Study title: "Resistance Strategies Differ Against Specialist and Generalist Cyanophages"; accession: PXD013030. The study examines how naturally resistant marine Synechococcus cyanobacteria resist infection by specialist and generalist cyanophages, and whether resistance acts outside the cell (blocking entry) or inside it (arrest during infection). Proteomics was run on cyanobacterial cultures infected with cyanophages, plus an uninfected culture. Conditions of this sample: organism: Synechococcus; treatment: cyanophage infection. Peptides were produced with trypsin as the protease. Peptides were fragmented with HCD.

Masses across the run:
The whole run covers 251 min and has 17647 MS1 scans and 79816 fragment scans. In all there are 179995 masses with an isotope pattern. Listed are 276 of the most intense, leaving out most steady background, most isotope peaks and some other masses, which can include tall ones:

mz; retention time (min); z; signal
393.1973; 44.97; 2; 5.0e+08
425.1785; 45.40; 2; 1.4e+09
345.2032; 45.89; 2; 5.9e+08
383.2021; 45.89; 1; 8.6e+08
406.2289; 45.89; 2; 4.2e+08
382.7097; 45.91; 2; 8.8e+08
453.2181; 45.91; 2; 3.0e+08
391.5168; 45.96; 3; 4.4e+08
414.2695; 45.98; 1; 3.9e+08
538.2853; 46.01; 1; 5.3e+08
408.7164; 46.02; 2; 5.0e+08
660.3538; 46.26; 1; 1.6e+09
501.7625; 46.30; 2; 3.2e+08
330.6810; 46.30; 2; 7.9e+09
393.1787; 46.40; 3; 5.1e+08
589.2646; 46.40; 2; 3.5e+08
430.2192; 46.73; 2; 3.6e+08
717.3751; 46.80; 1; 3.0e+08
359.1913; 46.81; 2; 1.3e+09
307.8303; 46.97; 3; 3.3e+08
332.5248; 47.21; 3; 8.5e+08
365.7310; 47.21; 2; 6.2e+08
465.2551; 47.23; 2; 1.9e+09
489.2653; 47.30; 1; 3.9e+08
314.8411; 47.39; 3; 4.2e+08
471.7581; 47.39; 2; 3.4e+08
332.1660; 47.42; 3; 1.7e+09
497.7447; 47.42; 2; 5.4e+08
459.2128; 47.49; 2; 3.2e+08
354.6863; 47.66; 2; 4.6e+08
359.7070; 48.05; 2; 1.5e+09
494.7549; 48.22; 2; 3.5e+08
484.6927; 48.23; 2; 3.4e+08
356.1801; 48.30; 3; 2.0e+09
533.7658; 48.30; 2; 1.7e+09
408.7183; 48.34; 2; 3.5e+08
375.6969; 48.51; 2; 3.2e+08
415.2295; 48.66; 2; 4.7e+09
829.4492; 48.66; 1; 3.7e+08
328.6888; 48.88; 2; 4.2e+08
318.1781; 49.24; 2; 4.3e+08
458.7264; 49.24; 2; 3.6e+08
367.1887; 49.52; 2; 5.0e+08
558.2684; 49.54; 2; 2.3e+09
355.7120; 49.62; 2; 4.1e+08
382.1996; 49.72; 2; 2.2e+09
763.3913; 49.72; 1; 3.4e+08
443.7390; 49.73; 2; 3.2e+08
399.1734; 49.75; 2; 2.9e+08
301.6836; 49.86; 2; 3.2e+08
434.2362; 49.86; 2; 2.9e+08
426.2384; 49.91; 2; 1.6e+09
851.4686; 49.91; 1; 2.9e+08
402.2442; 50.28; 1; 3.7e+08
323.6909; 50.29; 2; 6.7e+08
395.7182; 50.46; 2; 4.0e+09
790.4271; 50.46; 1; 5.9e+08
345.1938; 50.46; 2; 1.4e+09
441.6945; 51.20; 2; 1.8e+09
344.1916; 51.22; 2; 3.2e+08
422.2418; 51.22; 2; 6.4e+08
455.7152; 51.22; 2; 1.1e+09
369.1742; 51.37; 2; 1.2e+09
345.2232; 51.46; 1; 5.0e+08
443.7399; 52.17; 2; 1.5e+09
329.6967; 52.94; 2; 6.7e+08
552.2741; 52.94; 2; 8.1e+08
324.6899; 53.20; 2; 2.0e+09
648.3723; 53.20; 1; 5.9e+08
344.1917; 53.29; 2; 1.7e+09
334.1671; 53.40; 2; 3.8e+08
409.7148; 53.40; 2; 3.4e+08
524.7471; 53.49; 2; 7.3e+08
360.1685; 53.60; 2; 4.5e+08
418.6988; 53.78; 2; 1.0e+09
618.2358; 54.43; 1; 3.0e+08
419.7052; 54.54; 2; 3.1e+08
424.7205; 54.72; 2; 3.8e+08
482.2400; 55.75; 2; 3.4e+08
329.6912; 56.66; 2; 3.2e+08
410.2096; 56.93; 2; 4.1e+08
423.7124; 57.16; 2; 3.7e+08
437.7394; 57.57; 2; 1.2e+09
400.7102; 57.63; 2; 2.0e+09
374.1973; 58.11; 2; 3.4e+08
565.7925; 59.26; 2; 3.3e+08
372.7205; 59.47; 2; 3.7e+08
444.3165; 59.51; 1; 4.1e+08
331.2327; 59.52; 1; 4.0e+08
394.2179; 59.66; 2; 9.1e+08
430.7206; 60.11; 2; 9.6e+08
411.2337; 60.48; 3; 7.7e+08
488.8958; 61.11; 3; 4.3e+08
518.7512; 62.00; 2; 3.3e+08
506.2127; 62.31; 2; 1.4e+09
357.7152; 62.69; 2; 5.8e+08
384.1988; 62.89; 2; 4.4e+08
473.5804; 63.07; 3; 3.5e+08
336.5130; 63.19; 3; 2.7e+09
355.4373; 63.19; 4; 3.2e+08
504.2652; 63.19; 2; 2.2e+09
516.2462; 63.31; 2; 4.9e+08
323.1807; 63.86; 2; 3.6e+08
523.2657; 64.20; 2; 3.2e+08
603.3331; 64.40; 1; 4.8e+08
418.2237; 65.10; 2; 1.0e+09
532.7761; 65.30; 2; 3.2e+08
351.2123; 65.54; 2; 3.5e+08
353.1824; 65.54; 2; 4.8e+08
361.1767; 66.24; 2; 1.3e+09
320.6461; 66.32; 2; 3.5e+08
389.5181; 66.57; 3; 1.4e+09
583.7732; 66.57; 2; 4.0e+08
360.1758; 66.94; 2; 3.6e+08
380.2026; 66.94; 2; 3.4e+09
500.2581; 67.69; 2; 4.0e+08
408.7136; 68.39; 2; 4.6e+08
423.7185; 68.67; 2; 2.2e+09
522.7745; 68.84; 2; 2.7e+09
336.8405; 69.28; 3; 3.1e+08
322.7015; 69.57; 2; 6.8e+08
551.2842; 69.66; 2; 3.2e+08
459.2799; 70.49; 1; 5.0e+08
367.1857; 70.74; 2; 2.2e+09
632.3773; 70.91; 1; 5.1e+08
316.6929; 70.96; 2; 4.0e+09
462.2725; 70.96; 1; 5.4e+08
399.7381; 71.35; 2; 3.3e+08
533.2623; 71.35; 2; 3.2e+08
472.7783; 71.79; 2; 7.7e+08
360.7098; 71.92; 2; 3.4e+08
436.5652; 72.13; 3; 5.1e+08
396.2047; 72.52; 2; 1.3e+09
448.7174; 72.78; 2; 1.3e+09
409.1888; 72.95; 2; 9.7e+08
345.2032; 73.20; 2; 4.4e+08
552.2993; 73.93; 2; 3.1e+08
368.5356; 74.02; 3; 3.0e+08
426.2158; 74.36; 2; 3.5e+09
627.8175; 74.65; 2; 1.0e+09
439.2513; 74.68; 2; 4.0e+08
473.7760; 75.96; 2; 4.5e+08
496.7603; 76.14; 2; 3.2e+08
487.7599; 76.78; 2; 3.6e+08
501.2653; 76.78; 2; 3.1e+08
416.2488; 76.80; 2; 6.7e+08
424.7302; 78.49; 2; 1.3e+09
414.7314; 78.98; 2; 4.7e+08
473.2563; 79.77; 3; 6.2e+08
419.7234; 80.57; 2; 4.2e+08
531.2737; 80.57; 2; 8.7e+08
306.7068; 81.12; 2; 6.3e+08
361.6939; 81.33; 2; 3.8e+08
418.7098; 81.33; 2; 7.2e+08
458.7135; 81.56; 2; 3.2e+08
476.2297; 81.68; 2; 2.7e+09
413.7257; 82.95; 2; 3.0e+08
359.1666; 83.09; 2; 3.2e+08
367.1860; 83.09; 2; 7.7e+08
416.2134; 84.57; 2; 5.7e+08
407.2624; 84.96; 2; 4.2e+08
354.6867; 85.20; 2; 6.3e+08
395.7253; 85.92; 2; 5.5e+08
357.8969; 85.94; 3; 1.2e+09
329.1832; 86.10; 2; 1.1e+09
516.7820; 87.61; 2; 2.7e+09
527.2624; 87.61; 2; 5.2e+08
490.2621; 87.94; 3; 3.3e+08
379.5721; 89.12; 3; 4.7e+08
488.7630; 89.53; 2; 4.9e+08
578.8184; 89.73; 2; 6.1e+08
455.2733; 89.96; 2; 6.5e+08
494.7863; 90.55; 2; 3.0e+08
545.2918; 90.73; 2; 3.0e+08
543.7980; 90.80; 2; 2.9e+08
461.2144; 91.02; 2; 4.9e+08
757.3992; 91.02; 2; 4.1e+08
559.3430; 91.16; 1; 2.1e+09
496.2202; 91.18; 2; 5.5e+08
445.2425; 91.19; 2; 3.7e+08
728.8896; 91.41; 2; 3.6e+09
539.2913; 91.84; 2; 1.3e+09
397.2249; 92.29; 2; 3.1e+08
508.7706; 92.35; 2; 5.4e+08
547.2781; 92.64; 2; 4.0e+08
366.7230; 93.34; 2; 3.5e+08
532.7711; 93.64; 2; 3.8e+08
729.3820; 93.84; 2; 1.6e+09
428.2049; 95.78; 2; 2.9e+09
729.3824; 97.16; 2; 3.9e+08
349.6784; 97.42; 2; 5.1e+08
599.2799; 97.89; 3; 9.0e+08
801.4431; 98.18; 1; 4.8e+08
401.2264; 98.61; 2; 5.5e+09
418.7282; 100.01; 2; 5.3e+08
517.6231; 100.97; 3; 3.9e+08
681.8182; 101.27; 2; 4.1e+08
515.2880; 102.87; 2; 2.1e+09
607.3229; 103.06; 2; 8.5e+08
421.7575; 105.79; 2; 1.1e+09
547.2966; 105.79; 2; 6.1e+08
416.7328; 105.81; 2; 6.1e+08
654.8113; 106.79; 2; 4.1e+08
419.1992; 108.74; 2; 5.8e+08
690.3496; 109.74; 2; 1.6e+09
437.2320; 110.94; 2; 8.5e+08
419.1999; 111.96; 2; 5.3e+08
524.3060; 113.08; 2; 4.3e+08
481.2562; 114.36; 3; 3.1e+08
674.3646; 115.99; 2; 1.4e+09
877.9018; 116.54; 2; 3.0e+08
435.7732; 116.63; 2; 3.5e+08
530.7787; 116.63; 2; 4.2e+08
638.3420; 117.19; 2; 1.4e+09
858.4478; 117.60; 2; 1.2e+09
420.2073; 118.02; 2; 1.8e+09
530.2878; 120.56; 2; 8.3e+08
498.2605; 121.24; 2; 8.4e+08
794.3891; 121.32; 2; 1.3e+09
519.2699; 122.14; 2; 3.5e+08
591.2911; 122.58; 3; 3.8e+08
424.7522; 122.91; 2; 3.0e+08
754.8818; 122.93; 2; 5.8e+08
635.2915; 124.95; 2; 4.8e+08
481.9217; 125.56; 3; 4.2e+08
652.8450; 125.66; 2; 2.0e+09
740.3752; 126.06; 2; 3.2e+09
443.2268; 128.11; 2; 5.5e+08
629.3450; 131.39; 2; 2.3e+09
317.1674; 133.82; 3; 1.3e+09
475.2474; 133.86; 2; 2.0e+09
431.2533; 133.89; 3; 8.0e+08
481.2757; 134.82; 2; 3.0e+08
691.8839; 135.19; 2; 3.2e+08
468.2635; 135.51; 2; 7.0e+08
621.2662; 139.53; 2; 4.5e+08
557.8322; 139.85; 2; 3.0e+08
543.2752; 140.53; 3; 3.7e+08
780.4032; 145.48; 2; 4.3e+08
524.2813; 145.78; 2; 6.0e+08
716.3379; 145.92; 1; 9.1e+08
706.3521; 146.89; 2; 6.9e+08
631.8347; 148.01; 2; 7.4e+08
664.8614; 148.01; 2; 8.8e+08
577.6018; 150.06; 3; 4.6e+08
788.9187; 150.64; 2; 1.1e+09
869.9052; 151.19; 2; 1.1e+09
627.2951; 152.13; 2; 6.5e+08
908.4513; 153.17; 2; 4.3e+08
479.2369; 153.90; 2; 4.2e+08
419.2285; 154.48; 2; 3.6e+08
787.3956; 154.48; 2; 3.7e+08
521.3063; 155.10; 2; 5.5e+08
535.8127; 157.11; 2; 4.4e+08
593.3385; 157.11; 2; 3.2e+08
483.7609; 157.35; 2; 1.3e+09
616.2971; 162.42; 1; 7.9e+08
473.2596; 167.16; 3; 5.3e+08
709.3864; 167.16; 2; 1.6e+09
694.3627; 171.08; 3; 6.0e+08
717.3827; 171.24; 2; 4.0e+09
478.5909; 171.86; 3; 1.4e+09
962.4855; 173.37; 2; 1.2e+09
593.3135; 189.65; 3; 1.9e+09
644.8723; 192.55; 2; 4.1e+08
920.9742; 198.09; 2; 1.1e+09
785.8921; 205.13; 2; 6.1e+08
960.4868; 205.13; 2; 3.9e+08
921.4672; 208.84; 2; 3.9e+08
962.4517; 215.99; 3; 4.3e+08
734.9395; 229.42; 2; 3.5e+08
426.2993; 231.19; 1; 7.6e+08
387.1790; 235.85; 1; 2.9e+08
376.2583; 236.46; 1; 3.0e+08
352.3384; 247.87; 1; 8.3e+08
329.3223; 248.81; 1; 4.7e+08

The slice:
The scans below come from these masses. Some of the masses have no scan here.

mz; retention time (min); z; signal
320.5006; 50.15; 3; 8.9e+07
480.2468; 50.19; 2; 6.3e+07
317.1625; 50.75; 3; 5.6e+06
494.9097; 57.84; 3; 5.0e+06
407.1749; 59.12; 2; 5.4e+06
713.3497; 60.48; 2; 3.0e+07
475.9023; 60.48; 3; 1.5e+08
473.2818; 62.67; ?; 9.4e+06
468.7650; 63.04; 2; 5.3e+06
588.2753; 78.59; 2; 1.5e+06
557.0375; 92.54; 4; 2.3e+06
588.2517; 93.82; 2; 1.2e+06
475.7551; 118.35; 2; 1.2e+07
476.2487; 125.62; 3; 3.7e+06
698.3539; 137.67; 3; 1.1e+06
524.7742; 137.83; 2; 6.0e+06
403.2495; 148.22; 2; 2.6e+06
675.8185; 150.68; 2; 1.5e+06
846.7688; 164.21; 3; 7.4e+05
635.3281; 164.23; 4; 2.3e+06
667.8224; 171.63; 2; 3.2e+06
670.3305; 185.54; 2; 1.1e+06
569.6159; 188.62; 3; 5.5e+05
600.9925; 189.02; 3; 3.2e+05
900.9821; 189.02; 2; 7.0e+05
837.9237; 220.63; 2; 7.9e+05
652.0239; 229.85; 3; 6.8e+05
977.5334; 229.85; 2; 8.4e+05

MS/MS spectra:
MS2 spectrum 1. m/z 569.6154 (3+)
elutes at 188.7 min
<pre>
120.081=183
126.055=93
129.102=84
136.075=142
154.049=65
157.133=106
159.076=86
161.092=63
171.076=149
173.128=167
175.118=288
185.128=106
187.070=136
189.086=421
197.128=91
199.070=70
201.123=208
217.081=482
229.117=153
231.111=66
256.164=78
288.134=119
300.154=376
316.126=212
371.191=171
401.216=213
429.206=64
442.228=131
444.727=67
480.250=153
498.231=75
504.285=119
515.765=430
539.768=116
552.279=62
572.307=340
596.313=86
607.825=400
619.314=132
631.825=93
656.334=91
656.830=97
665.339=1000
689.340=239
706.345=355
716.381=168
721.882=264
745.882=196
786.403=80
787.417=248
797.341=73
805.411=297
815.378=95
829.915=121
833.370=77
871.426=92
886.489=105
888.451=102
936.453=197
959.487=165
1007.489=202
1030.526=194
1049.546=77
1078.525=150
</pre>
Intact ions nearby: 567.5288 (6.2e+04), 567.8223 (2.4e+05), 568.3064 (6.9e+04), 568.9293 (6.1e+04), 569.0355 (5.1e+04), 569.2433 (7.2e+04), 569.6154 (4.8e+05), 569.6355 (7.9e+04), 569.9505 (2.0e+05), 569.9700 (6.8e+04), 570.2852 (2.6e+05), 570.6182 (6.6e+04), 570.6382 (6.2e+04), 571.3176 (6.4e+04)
Top candidate: SEIDALAAMVSDSNKR (near certain)
Labelled peaks: 175.118 = y(1); 189.086 = a(2); 199.070 = b(2)-H2O; 217.081 = b(2); 256.164 = ALA internal; 300.154 = IDA internal; 371.191 = DALA internal; 504.285 = y(4); 539.768 = y(10)++; 596.313 = y(11)++; 619.314 = y(5); 631.825 = y(12)++; 689.340 = y(13)++; 706.345 = y(6); 745.882 = y(14)++; 805.411 = y(7); 936.453 = y(8); 1007.489 = y(9); 1078.525 = y(10)

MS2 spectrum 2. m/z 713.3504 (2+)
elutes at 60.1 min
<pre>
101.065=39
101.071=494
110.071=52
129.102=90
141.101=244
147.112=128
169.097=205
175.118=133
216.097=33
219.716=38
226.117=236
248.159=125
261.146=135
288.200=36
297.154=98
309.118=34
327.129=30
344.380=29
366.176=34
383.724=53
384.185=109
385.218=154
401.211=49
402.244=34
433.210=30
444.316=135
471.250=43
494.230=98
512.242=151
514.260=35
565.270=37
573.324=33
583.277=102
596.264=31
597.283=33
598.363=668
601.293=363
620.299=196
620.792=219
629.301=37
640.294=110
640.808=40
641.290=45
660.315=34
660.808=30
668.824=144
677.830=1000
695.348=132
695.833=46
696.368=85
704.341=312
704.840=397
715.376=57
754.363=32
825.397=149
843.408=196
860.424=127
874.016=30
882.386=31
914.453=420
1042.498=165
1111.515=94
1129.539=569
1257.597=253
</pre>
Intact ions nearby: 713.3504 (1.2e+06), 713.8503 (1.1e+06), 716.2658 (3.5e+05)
Top candidate: APQSQAEISEHTK (near certain)
Labelled peaks: 101.071 = Imm-Q; 110.071 = Imm-H; 129.102 = y(1)-H2O; 141.101 = a(2); 147.112 = y(1); 169.097 = b(2); 216.097 = QS internal; 226.117 = PQ internal; 248.159 = y(2); 297.154 = b(3); 366.176 = b(4)-H2O; 384.185 = b(4); 385.218 = y(3); 494.230 = b(5)-H2O; 512.242 = b(5); 514.260 = y(4); 565.270 = y(10)++; 583.277 = b(6); 601.293 = y(5); 620.299 = y(11)-H2O++; 620.792 = y(11)-NH3++; 629.301 = y(11)++; 640.294 = b(12)++; 668.824 = y(12)-H2O++; 677.830 = y(12)++; 696.368 = y(6)-H2O; 704.341 = prec-H2O++; 704.840 = prec-NH3++; 825.397 = b(8); 843.408 = y(7); 914.453 = y(8); 1042.498 = y(9); 1111.515 = y(10)-H2O; 1129.539 = y(10); 1257.597 = y(11)

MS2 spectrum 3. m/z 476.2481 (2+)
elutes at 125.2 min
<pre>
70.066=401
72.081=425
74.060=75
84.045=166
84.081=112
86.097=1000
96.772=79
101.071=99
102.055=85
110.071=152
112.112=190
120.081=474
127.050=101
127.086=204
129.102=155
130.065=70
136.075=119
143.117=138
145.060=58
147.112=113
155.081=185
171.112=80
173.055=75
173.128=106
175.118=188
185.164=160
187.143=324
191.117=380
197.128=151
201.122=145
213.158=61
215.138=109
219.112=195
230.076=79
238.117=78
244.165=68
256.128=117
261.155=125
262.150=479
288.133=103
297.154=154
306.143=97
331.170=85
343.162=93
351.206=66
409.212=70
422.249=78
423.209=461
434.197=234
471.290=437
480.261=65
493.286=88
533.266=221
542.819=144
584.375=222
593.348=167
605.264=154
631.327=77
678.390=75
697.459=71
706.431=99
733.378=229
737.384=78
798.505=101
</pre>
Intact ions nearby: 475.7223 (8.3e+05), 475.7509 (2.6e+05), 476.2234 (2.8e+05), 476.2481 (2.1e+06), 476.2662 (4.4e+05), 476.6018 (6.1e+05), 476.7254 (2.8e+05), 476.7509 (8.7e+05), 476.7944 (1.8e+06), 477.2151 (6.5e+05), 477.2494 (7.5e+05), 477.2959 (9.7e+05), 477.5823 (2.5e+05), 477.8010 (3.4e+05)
Top candidate: AFSLVGN(deam)SR (near certain)
Labelled peaks: 72.081 = Imm-V; 86.097 = Imm-L/I; 120.081 = Imm-F; 175.118 = y(1); 191.117 = a(2); 219.112 = b(2); 262.150 = y(2); 288.133 = b(3)-H2O; 306.143 = b(3); 434.197 = y(4); 533.266 = y(5); 733.378 = y(7)

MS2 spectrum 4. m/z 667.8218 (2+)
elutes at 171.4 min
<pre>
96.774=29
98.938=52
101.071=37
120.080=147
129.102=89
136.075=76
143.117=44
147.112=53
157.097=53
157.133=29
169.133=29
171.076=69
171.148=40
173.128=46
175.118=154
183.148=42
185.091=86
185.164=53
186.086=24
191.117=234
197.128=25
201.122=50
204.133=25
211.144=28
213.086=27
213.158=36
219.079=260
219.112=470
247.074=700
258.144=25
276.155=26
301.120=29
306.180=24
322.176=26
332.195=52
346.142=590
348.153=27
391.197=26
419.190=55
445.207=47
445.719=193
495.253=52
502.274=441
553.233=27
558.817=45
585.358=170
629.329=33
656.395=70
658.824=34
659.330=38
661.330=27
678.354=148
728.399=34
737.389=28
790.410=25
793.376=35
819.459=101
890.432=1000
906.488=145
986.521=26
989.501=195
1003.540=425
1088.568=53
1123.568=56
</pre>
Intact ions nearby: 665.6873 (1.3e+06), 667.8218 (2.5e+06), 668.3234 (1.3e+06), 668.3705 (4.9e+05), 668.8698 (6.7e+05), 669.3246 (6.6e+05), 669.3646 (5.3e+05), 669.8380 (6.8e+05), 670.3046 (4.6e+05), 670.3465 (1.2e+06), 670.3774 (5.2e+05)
Top candidate: DMVVPDQFIDR (near certain)
Labelled peaks: 101.071 = Imm-Q; 120.080 = Imm-F; 169.133 = VP-CO internal; 175.118 = y(1); 185.091 = PD-CO internal; 197.128 = VP internal; 213.086 = PD internal; 219.079 = a(2); 247.074 = b(2); 346.142 = b(3); 445.207 = b(4); 445.719 = y(7)++; 495.253 = y(8)++; 661.330 = y(5)-NH3; 678.354 = y(5); 793.376 = y(6); 890.432 = y(7); 989.501 = y(8); 1088.568 = y(9)
Likely interfering peptide: AFLPSYAPIVEK [z=2] - 147.112 = y(1); 219.112 = b(2); 276.155 = y(2); 332.195 = b(3); 585.358 = y(5); 656.395 = y(6); 819.459 = y(7); 906.488 = y(8); 1003.540 = y(9)

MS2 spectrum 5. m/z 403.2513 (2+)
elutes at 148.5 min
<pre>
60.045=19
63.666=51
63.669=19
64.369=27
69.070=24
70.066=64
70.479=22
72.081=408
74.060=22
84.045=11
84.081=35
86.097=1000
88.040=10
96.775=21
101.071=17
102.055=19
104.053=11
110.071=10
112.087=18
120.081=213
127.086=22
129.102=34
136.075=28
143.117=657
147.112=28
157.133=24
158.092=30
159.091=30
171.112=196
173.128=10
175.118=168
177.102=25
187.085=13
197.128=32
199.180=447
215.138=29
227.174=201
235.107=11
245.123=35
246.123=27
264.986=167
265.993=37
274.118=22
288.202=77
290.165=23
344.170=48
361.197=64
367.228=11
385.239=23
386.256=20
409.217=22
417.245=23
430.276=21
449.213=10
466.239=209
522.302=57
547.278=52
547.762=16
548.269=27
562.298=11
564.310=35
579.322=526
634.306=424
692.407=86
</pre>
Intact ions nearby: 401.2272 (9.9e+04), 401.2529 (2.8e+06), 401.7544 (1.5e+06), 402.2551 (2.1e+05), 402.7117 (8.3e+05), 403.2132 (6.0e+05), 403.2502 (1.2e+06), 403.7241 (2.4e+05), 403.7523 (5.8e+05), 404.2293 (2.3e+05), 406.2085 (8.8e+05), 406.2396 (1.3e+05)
Top candidate: ILLGFSR (near certain)
Labelled peaks: 60.045 = Imm-S; 86.097 = Imm-L/I; 112.087 = Imm-R-NH3; 120.081 = Imm-F; 143.117 = LG-CO internal; 158.092 = y(1)-NH3; 171.112 = LG internal; 175.118 = y(1); 199.180 = a(2); 227.174 = b(2); 235.107 = FS internal; 245.123 = y(2)-NH3; 290.165 = y(5)++; 409.217 = y(3); 449.213 = y(4)-NH3; 466.239 = y(4); 562.298 = y(5)-NH3; 579.322 = y(5); 692.407 = y(6)

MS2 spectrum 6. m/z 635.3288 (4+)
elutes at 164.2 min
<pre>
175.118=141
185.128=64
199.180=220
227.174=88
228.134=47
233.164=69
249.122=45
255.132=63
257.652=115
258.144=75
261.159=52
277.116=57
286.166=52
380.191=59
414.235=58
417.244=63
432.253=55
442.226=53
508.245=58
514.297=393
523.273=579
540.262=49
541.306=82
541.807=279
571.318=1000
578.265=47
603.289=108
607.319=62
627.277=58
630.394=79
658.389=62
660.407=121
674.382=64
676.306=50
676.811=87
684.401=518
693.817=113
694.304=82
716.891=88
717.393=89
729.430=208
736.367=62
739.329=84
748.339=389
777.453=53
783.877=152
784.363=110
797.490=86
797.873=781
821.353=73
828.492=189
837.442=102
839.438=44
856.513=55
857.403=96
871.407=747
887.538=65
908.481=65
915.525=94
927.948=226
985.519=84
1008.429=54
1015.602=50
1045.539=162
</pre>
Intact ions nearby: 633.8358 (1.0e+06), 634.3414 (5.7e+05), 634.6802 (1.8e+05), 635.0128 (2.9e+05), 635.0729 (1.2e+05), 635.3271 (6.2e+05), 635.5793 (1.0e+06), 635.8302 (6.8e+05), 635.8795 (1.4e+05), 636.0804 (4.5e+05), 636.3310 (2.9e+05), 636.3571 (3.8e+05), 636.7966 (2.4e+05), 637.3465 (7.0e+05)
Top candidate: IEHQVEEDRSQSGVFLIGPLER (near certain)
Labelled peaks: 175.118 = y(1); 199.180 = LI-CO internal; 227.174 = LI internal; 228.134 = QV internal; 233.164 = FL-CO internal; 257.652 = y(4)++; 261.159 = FL internal; 286.166 = y(5)++; 380.191 = b(3); 417.244 = y(3); 508.245 = b(4); 514.297 = y(4); 571.318 = y(5); 607.319 = b(5); 676.306 = b(11)++; 684.401 = y(6); 736.367 = b(6); 739.329 = b(13)-H2O++; 748.339 = b(13)++; 797.490 = y(7); 797.873 = b(14)++; 837.442 = y(15)++; 871.407 = b(15)++; 927.948 = b(16)++

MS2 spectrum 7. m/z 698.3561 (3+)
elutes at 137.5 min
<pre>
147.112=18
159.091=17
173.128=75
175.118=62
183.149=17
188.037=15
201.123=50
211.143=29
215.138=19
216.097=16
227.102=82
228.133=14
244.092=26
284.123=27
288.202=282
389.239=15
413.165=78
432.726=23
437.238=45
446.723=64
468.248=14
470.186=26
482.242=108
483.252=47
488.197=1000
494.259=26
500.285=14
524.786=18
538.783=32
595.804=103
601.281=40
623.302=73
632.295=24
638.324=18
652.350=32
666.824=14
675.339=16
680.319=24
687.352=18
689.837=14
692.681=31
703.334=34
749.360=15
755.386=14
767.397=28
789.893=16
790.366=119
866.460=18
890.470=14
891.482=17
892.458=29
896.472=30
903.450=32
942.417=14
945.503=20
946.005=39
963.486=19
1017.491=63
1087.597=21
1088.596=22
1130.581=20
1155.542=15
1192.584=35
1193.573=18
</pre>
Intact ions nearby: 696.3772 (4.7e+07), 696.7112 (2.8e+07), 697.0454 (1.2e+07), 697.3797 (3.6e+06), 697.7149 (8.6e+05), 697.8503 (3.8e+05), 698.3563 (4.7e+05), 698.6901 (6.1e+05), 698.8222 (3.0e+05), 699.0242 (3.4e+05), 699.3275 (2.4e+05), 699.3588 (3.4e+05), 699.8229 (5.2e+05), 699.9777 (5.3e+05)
Top candidate: WSERPVHAINISAVENDR (near certain)
Labelled peaks: 159.091 = Imm-W; 175.118 = y(1); 446.723 = b(7)++; 482.242 = b(8)++; 538.783 = b(9)++; 595.804 = b(10)++; 632.295 = y(5); 652.350 = b(11)++; 687.352 = b(12)-NH3++; 692.681 = prec-NH3+++; 703.334 = y(6); 755.386 = b(6); 790.366 = y(7); 903.450 = y(8); 1017.491 = y(9); 1130.581 = y(10)

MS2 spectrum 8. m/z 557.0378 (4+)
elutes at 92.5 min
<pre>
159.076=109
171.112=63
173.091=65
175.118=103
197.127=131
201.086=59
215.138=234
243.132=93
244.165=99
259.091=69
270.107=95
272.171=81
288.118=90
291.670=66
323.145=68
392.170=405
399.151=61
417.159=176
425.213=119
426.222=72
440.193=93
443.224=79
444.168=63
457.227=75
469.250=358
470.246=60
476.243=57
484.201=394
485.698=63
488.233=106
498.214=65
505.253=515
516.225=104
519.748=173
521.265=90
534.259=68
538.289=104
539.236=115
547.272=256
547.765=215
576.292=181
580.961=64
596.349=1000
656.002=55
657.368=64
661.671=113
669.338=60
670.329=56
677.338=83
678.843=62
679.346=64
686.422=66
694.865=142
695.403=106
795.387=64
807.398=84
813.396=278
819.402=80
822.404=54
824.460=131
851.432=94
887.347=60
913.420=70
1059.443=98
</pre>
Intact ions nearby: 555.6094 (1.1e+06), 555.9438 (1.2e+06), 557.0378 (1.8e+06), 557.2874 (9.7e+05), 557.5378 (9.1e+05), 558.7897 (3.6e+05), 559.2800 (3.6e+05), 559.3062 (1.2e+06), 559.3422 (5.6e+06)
Top candidate: EILETHNPPK(cam)GTPGDLGAGHK (long shot)
Labelled peaks: 215.138 = a(2); 243.132 = b(2); 270.107 = PGD internal; 291.670 = y(6)++; 323.145 = GAGH internal; 426.222 = y(9)++; 469.250 = y(5); 505.253 = y(11)++; 547.272 = y(16)+++; 580.961 = y(17)+++; 661.671 = y(19)+++; 678.843 = b(12)-H2O++; 679.346 = y(7)-H2O; 694.865 = y(14)++; 813.396 = b(15)-H2O++; 819.402 = b(7)-H2O; 822.404 = b(15)++; 851.432 = y(9)

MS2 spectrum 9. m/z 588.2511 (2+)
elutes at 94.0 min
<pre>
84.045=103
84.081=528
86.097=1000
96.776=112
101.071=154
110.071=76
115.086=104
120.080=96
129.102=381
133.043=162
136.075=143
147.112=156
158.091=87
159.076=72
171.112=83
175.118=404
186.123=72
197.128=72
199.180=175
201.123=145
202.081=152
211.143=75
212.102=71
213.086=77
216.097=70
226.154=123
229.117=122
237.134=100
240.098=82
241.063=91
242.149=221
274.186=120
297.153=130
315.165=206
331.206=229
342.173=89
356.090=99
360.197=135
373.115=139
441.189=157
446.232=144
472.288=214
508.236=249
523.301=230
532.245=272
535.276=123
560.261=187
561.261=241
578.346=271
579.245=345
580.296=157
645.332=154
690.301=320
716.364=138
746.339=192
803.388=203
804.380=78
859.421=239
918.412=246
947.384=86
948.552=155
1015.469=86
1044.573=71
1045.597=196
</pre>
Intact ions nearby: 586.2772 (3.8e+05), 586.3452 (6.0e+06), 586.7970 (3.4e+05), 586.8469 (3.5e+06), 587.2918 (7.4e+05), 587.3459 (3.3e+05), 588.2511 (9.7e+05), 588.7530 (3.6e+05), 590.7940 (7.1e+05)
Top candidate: C(cam)PDLEDDGVR (near certain)
Labelled peaks: 84.045 = Imm-E-H2O; 86.097 = Imm-L/I; 133.043 = a(1); 158.091 = y(1)-NH3; 175.118 = y(1); 274.186 = y(2); 331.206 = y(3); 373.115 = b(3); 446.232 = y(4); 508.236 = y(9)++; 561.261 = y(5); 579.245 = prec-H2O++; 690.301 = y(6); 803.388 = y(7); 918.412 = y(8); 1015.469 = y(9)

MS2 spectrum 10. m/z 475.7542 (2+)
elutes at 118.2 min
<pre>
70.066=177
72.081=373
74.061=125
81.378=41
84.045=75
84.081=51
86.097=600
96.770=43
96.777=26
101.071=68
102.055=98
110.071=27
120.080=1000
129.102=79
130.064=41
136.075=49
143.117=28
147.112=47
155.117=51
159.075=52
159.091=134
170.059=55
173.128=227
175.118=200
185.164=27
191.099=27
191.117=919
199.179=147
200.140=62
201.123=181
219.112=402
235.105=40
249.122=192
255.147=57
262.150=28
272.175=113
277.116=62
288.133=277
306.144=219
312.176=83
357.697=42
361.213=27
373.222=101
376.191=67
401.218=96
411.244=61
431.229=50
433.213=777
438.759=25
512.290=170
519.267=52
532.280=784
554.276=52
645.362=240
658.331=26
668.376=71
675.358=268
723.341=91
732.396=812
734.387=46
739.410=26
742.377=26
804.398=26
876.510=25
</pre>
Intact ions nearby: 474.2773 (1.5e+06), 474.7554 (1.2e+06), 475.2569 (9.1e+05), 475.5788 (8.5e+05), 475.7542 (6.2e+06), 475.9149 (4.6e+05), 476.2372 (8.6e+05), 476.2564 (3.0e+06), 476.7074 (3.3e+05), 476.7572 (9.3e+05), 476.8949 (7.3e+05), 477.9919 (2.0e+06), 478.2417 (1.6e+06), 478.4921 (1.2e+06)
Relative to scan 3, the neutral mass is about 0.99 Da lighter. The peaks in common include that scan's b(2), b(3), y(1) and y(2). Moved by the same mass: that scan's y(4) to 433.213, y(5) to 532.280, y(7) to 732.396.
Top candidate: AFSLVGNSR (near certain)
Labelled peaks: 72.081 = Imm-V; 86.097 = Imm-L/I; 120.080 = Imm-F; 173.128 = SL-CO internal; 175.118 = y(1); 191.117 = a(2); 201.123 = SL internal; 219.112 = b(2); 235.105 = FS internal; 262.150 = y(2); 288.133 = b(3)-H2O; 306.144 = b(3); 357.697 = y(7)-H2O++; 376.191 = y(3); 401.218 = b(4)-H2O; 431.229 = y(8)-H2O++; 433.213 = y(4); 532.280 = y(5); 645.362 = y(6); 732.396 = y(7)

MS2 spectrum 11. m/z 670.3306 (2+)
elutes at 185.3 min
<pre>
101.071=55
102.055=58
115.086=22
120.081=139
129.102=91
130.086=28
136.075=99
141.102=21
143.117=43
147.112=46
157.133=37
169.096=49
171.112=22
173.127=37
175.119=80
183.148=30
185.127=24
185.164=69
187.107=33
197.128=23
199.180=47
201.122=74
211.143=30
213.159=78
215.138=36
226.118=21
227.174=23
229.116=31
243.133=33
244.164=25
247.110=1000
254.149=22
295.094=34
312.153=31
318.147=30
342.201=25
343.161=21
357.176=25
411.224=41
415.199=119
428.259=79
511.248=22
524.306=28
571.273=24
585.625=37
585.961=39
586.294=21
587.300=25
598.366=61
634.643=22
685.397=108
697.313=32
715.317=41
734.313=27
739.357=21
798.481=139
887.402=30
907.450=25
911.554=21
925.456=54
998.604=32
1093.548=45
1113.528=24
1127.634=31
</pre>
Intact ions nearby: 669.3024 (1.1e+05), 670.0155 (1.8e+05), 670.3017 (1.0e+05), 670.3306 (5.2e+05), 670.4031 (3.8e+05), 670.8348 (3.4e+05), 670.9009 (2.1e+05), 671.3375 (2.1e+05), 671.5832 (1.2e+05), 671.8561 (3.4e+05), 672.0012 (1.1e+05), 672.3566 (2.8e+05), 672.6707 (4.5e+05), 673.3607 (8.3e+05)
Top candidate: AGVDLDGSPIPAPM (very likely)
Labelled peaks: 101.071 = a(2); 247.110 = y(2); 318.147 = y(3); 343.161 = b(4); 415.199 = y(4); 571.273 = b(6); 697.313 = b(8)-H2O; 715.317 = b(8); 907.450 = b(10)-H2O; 925.456 = b(10); 1093.548 = b(12)

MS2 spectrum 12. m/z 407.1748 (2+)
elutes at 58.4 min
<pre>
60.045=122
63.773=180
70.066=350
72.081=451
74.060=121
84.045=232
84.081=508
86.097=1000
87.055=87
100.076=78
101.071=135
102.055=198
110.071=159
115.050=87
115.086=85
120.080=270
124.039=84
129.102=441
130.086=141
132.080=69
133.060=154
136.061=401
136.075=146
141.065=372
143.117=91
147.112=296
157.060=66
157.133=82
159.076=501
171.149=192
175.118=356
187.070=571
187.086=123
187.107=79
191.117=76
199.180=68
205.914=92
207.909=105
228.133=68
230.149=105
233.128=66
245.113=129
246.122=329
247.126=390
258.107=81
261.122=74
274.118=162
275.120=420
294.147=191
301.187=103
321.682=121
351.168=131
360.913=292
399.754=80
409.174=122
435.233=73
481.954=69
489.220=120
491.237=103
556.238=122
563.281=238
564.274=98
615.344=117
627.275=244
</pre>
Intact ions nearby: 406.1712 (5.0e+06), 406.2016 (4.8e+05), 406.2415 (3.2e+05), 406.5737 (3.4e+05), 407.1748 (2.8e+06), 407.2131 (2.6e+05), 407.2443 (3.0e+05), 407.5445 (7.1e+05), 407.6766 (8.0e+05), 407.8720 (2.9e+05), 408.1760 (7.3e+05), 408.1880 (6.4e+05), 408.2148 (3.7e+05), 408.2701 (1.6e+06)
Top candidate: GEAFDM(ox)K (near certain)
Labelled peaks: 84.045 = Imm-E-H2O; 84.081 = Imm-K-NH3; 102.055 = Imm-E; 120.080 = Imm-F; 129.102 = y(1)-H2O; 130.086 = y(1)-NH3; 147.112 = y(1); 159.076 = a(2); 187.070 = b(2); 230.149 = y(2)-CH4SO; 258.107 = b(3); 294.147 = y(2); 409.174 = y(3); 556.238 = y(4); 563.281 = y(5)-CH4SO; 627.275 = y(5)

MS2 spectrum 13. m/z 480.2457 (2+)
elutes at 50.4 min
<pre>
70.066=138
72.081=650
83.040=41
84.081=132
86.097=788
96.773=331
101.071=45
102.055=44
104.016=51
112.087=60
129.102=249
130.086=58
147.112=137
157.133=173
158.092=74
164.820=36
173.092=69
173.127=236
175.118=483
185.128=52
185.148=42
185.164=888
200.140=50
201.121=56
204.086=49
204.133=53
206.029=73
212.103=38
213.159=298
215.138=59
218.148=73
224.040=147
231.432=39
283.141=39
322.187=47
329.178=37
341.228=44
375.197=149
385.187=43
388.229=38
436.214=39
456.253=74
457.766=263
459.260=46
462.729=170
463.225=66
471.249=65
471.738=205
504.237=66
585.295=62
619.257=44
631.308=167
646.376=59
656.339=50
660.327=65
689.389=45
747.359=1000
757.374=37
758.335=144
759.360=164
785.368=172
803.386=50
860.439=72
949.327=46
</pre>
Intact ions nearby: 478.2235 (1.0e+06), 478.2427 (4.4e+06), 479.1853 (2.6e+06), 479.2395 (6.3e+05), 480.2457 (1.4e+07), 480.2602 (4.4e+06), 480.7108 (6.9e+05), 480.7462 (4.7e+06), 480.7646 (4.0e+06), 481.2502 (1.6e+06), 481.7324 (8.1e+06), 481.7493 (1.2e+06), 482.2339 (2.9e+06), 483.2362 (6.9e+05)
Top candidate: ALRDEAER (near certain)
Labelled peaks: 86.097 = Imm-L/I; 102.055 = Imm-E; 112.087 = Imm-R-NH3; 157.133 = a(2); 158.092 = y(1)-NH3; 175.118 = y(1); 185.128 = b(2); 341.228 = b(3); 375.197 = y(3); 436.214 = y(7)-NH3++; 456.253 = b(4); 471.249 = prec-H2O++; 471.738 = prec-NH3++; 504.237 = y(4); 585.295 = b(5); 619.257 = y(5); 656.339 = b(6); 757.374 = a(7); 758.335 = y(6)-NH3; 785.368 = b(7)

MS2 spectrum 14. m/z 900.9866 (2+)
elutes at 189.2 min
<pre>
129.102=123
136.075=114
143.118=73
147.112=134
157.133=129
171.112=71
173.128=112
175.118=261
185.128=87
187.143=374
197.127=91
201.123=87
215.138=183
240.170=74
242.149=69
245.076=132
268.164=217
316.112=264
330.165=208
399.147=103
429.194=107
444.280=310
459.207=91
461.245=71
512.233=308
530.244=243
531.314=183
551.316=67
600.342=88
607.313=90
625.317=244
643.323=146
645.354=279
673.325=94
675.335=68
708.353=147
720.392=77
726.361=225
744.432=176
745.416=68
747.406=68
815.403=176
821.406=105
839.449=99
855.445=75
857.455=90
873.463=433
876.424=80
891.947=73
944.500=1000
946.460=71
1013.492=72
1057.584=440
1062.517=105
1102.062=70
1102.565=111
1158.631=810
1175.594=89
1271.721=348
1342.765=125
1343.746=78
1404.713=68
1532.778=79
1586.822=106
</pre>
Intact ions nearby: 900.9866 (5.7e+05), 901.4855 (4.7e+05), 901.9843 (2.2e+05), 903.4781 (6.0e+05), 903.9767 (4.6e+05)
Top candidate: TLDEALTLAEVNSPSLK (near certain)
Labelled peaks: 129.102 = y(1)-H2O; 147.112 = y(1); 157.133 = AL-CO internal; 173.128 = SL-CO internal; 185.128 = AL internal; 187.143 = a(2); 197.127 = b(2)-H2O; 201.123 = SL internal; 215.138 = b(2); 245.076 = DE internal; 316.112 = DEA internal; 330.165 = b(3); 429.194 = LDEA internal; 444.280 = y(4); 459.207 = b(4); 512.233 = b(5)-H2O; 530.244 = b(5); 531.314 = y(5); 625.317 = b(6)-H2O; 643.323 = b(6); 645.354 = y(6); 726.361 = b(7)-H2O; 839.449 = b(8)-H2O; 857.455 = b(8); 873.463 = y(8); 944.500 = y(9); 1057.584 = y(10); 1158.631 = y(11); 1271.721 = y(12); 1342.765 = y(13); 1586.822 = y(15)

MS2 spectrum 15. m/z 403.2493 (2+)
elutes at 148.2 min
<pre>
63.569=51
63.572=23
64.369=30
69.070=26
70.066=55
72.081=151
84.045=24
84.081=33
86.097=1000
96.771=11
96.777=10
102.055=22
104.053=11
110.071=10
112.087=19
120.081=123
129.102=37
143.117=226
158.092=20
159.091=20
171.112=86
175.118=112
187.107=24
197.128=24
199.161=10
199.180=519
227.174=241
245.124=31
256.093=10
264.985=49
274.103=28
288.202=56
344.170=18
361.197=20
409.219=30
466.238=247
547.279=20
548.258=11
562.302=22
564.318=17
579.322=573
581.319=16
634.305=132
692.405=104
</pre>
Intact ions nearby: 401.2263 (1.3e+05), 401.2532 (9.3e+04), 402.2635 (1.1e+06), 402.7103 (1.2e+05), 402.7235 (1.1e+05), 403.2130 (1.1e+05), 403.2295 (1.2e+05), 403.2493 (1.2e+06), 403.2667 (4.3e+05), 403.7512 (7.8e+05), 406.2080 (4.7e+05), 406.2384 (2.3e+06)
Same precursor as scan 5 and at about the same time. Recurring here: that scan's b(2), y(1), y(3), y(4), y(5) and y(6).
Top candidate: ILLGFSR (near certain)
Labelled peaks: 86.097 = Imm-L/I; 112.087 = Imm-R-NH3; 120.081 = Imm-F; 143.117 = LG-CO internal; 158.092 = y(1)-NH3; 171.112 = LG internal; 175.118 = y(1); 199.180 = a(2); 227.174 = b(2); 245.124 = y(2)-NH3; 409.219 = y(3); 466.238 = y(4); 579.322 = y(5); 692.405 = y(6)

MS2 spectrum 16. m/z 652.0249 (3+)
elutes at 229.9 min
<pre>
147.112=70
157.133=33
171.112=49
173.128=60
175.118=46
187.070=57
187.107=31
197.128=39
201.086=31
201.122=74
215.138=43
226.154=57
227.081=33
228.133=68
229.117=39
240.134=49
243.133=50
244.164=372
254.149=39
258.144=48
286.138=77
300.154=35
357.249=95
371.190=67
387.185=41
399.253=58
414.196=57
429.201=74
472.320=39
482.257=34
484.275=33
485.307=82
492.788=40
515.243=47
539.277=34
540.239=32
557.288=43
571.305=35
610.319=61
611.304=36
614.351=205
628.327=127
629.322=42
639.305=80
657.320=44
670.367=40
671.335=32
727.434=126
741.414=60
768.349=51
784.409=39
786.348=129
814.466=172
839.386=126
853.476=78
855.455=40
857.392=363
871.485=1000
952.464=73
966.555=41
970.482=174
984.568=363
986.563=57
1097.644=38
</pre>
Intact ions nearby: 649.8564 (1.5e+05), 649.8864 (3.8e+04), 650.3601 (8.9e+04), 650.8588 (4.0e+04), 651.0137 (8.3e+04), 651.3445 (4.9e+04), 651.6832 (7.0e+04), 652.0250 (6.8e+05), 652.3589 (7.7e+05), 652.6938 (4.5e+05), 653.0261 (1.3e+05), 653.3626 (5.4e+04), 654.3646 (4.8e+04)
Top candidate: ADVQGSVEAILGSLEQLPK (very likely)
Labelled peaks: 147.112 = y(1); 171.112 = LG internal; 173.128 = SL-CO internal; 187.070 = b(2); 187.107 = SV internal; 201.086 = EA internal; 201.122 = SL internal; 215.138 = LE-CO internal; 226.154 = y(2)-H2O; 228.133 = VQ internal; 229.117 = VE internal; 243.133 = LE internal; 244.164 = y(2); 258.144 = a(3); 286.138 = b(3); 300.154 = VEA internal; 357.249 = y(3); 371.190 = LEQ internal; 387.185 = SVEA internal; 414.196 = b(4); 484.275 = y(9)-NH3++; 485.307 = y(4); 492.788 = y(9)++; 540.239 = b(6)-H2O; 614.351 = y(5); 629.322 = a(7); 639.305 = b(7)-H2O; 657.320 = b(7); 727.434 = y(6); 768.349 = b(8)-H2O; 786.348 = b(8); 814.466 = y(7); 839.386 = b(9)-H2O; 853.476 = y(8)-H2O; 857.392 = b(9); 871.485 = y(8); 952.464 = b(10)-H2O; 966.555 = y(9)-H2O; 970.482 = b(10); 984.568 = y(9); 1097.644 = y(10)

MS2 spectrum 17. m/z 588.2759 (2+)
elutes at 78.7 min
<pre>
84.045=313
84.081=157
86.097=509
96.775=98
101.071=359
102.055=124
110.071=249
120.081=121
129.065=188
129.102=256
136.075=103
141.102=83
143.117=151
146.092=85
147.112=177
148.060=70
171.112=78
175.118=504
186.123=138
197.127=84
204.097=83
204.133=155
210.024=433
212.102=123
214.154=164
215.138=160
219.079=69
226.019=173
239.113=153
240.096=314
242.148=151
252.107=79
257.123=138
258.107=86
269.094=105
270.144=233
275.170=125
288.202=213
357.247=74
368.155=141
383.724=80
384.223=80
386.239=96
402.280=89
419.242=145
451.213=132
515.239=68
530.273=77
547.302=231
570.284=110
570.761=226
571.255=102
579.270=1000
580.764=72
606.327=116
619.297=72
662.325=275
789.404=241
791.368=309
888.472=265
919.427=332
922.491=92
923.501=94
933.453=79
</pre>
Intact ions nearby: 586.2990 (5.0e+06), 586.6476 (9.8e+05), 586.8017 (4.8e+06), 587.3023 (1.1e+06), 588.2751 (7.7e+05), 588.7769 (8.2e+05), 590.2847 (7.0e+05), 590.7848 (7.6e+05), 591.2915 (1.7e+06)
Top candidate: QQQEDQMLR (near certain)
Labelled peaks: 84.045 = Imm-E-H2O; 86.097 = Imm-L/I; 101.071 = a(1); 102.055 = Imm-E; 175.118 = y(1); 239.113 = b(2)-H2O; 240.096 = b(2)-NH3; 257.123 = b(2); 258.107 = QE internal; 288.202 = y(2); 368.155 = b(3)-NH3; 419.242 = y(3); 451.213 = y(7)-H2O++; 515.239 = y(8)-H2O++; 530.273 = y(4)-NH3; 547.302 = y(4); 579.270 = prec-H2O++; 662.325 = y(5); 791.368 = y(6); 919.427 = y(7)

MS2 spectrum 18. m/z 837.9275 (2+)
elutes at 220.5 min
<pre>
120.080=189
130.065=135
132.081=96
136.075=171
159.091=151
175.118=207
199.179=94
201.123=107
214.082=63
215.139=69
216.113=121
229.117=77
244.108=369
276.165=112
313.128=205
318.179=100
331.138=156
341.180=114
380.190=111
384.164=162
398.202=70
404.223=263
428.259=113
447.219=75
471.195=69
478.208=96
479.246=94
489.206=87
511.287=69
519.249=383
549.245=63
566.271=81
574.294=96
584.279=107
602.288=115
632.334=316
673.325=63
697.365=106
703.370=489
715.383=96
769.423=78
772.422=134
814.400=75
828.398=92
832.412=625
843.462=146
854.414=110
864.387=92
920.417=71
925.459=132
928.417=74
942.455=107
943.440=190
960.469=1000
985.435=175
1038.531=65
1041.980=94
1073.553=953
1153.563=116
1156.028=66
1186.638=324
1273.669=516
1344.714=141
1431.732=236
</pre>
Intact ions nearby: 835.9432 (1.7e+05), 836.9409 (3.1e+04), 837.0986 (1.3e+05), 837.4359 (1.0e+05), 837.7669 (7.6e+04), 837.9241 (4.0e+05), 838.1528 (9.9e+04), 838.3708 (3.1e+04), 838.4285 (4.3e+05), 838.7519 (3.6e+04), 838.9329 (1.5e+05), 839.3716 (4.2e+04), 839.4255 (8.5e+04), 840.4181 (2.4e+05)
Top candidate: GWSASLLQEALDQTR (near certain)
Labelled peaks: 159.091 = Imm-W; 175.118 = y(1); 201.123 = SL internal; 216.113 = a(2); 229.117 = LD internal; 244.108 = b(2); 276.165 = y(2); 313.128 = b(3)-H2O; 331.138 = b(3); 384.164 = b(4)-H2O; 404.223 = y(3); 471.195 = b(5)-H2O; 489.206 = b(5); 519.249 = y(4); 574.294 = a(6); 584.279 = b(6)-H2O; 602.288 = b(6); 632.334 = y(5); 697.365 = b(7)-H2O; 703.370 = y(6); 814.400 = y(7)-H2O; 832.412 = y(7); 942.455 = y(8)-H2O; 943.440 = y(8)-NH3; 960.469 = y(8); 1073.553 = y(9); 1186.638 = y(10); 1273.669 = y(11); 1344.714 = y(12); 1431.732 = y(13)

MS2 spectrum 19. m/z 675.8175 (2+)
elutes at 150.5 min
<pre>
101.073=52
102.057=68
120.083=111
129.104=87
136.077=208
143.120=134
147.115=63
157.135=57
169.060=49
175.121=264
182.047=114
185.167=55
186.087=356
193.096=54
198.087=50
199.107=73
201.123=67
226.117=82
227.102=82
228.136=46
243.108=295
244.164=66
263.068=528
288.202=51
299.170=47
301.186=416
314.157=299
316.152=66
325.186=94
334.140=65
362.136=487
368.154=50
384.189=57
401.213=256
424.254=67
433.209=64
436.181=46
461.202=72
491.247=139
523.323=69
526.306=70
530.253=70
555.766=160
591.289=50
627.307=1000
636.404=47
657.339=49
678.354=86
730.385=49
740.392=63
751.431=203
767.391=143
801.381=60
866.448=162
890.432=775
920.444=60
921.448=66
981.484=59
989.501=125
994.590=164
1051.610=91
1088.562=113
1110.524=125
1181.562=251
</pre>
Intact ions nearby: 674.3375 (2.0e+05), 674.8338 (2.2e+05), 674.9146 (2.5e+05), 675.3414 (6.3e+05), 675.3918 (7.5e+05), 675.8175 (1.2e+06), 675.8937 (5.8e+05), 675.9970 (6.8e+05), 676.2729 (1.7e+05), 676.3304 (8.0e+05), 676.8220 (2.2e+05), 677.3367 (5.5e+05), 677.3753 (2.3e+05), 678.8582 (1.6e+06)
Relative to scan 4, the neutral mass is about 15.99 Da heavier. Shared peaks include that scan's y(1), y(5), y(7), y(8) and y(9). Moved by the same mass: scan 4's b(2) to 263.068, b(3) to 362.136, b(4) to 461.202.
Top candidate: DM(ox)VVPDQFIDR (near certain)
Labelled peaks: 120.083 = Imm-F; 175.121 = y(1); 263.068 = b(2); 334.140 = a(3); 362.136 = b(3); 433.209 = a(4); 461.202 = b(4); 678.354 = y(5); 890.432 = y(7); 989.501 = y(8); 1088.562 = y(9)

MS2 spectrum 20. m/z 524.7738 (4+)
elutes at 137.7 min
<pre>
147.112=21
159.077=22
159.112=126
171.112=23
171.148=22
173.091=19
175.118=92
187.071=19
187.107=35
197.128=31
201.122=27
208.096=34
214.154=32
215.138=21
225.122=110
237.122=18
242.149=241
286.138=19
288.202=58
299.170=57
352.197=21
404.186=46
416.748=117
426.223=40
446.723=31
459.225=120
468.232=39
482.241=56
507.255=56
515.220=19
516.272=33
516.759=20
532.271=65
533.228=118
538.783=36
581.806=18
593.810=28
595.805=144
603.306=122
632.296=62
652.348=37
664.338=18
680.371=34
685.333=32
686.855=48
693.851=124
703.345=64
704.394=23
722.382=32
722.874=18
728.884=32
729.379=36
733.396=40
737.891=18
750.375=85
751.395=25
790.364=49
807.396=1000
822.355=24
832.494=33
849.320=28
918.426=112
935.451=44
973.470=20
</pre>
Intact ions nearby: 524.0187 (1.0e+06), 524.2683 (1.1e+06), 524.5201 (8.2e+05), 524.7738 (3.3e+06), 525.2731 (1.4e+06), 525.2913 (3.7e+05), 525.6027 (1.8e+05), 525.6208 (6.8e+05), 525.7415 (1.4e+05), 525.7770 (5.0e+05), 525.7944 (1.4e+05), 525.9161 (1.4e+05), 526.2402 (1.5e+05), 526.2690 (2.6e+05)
Top candidate: WSERPVHAINISAVENDR picked at isotope +3 (very likely)
Labelled peaks: 175.118 = y(1); 299.170 = AIN internal; 404.186 = y(3); 446.723 = b(7)++; 482.241 = b(8)++; 515.220 = y(4)-H2O; 533.228 = y(4); 538.783 = b(9)++; 595.805 = b(10)++; 632.296 = y(5); 652.348 = b(11)++; 686.855 = b(12)-H2O++; 722.382 = b(13)-H2O++; 722.874 = b(13)-NH3++; 790.364 = y(7)

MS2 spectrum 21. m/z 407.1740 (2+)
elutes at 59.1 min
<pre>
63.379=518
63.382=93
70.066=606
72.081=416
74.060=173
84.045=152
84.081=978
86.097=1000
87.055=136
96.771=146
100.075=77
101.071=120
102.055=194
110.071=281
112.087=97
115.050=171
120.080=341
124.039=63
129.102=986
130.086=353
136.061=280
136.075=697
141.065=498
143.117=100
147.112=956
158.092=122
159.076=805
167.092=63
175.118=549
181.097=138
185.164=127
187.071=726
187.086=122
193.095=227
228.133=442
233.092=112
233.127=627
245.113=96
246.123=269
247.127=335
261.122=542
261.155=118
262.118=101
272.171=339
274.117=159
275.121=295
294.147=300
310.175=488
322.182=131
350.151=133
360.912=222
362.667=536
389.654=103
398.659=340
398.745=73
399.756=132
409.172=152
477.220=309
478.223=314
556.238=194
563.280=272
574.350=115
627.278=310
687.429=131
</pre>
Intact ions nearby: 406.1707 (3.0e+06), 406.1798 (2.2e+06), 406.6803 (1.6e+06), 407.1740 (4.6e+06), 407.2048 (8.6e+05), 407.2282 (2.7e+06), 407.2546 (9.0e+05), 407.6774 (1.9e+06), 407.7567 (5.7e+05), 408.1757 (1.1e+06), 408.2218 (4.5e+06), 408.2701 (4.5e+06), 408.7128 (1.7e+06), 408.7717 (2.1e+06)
Same precursor as scan 12. Recurring here: scan 12's b(2), y(1), y(2), y(3), y(4) and y(5).
Top candidate: GEAFDM(ox)K (near certain)
Labelled peaks: 84.045 = Imm-E-H2O; 84.081 = Imm-K-NH3; 102.055 = Imm-E; 120.080 = Imm-F; 129.102 = y(1)-H2O; 130.086 = y(1)-NH3; 147.112 = y(1); 159.076 = a(2); 187.071 = b(2); 294.147 = y(2); 398.659 = prec-NH3++; 409.172 = y(3); 556.238 = y(4); 563.280 = y(5)-CH4SO; 627.278 = y(5)

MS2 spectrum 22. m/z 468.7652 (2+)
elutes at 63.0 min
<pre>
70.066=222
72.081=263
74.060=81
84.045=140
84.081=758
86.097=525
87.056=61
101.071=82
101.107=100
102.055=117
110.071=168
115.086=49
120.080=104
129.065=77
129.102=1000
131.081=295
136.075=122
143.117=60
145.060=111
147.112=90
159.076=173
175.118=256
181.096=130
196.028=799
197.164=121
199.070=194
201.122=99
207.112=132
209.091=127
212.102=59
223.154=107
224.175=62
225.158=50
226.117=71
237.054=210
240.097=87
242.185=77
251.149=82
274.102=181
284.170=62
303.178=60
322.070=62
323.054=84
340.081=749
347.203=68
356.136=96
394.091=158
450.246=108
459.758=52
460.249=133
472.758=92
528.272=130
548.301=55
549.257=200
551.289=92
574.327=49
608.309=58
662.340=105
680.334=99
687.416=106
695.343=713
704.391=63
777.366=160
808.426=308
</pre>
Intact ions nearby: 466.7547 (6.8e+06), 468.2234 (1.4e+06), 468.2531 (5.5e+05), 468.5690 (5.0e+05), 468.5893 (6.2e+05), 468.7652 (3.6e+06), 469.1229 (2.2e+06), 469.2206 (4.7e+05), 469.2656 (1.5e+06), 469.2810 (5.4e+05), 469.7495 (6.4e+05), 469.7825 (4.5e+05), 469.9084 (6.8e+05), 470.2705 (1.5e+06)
Top candidate: KLSGTQFR (near certain)
Labelled peaks: 74.060 = Imm-T; 84.045 = Imm-Q-NH3; 84.081 = Imm-K-NH3; 86.097 = Imm-L/I; 101.071 = Imm-Q; 101.107 = a(1); 120.080 = Imm-F; 175.118 = y(1); 224.175 = b(2)-H2O; 225.158 = b(2)-NH3; 242.185 = b(2); 450.246 = y(3); 459.758 = prec-H2O++; 460.249 = prec-NH3++; 551.289 = y(4); 608.309 = y(5); 695.343 = y(6); 808.426 = y(7)

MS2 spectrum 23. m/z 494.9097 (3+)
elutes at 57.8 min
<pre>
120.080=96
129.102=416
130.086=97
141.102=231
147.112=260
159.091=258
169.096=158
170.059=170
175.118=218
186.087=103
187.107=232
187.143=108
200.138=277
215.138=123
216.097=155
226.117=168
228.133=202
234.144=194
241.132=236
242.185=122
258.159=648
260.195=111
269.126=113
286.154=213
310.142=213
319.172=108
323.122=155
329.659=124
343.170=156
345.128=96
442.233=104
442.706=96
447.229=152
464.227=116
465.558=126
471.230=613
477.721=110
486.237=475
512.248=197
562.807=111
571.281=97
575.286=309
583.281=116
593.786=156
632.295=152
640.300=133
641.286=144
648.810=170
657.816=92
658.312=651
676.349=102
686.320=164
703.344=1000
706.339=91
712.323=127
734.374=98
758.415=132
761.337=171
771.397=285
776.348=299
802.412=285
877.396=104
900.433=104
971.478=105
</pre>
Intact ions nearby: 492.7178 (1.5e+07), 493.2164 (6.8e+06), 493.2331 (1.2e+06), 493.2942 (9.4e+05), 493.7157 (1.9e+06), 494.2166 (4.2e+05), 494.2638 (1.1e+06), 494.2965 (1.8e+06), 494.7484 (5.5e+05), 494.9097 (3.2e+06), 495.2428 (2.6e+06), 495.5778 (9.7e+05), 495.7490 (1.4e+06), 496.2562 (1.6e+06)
Relative to scan 2, this peptide measures about 57.02 Da heavier. The peaks in common include that scan's b(2), b(5), b(6) and y(1). Moved by the same mass: that scan's y(3) to 442.233, y(4) to 571.281, y(5) to 658.312, y(7) to 900.433, y(8) to 971.478.
Top candidate: APQSQAEISEH(cam)TK (likely)
Labelled peaks: 129.102 = y(1)-H2O; 130.086 = y(1)-NH3; 141.102 = a(2); 147.112 = y(1); 169.096 = b(2); 329.659 = y(5)++; 442.233 = y(3); 471.230 = y(12)+++; 486.237 = y(8)++; 512.248 = b(5); 571.281 = y(4); 583.281 = b(6); 593.786 = y(10)++; 640.300 = y(5)-H2O; 641.286 = y(5)-NH3; 648.810 = y(11)-H2O++; 657.816 = y(11)++; 658.312 = y(5); 706.339 = y(12)++; 712.323 = b(7); 771.397 = y(6); 900.433 = y(7); 971.478 = y(8)

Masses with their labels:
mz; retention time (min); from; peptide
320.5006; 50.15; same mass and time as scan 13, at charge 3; ALRDEAER
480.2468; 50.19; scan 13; ALRDEAER
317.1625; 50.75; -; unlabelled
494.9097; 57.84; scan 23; APQSQAEISEH(cam)TK (uncertain)
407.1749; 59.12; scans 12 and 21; GEAFDM(ox)K
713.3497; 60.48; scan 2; APQSQAEISEHTK
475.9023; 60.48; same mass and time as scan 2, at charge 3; APQSQAEISEHTK
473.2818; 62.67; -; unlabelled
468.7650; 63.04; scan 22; KLSGTQFR
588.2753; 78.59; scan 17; QQQEDQMLR
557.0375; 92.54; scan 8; EILETHNPPK(cam)GTPGDLGAGHK (only a guess)
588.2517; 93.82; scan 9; C(cam)PDLEDDGVR
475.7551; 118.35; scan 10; AFSLVGNSR
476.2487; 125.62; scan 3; AFSLVGN(deam)SR
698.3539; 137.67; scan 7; WSERPVHAINISAVENDR
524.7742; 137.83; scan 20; WSERPVHAINISAVENDR picked at isotope +3
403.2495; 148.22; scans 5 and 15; ILLGFSR
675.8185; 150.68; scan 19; DM(ox)VVPDQFIDR
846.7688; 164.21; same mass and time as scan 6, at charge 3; IEHQVEEDRSQSGVFLIGPLER
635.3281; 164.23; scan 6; IEHQVEEDRSQSGVFLIGPLER
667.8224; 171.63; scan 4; DMVVPDQFIDR
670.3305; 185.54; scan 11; AGVDLDGSPIPAPM
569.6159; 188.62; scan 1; SEIDALAAMVSDSNKR
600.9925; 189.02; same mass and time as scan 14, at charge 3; TLDEALTLAEVNSPSLK
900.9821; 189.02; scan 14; TLDEALTLAEVNSPSLK
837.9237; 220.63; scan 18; GWSASLLQEALDQTR
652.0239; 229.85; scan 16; ADVQGSVEAILGSLEQLPK
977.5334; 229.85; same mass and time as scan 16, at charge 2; ADVQGSVEAILGSLEQLPK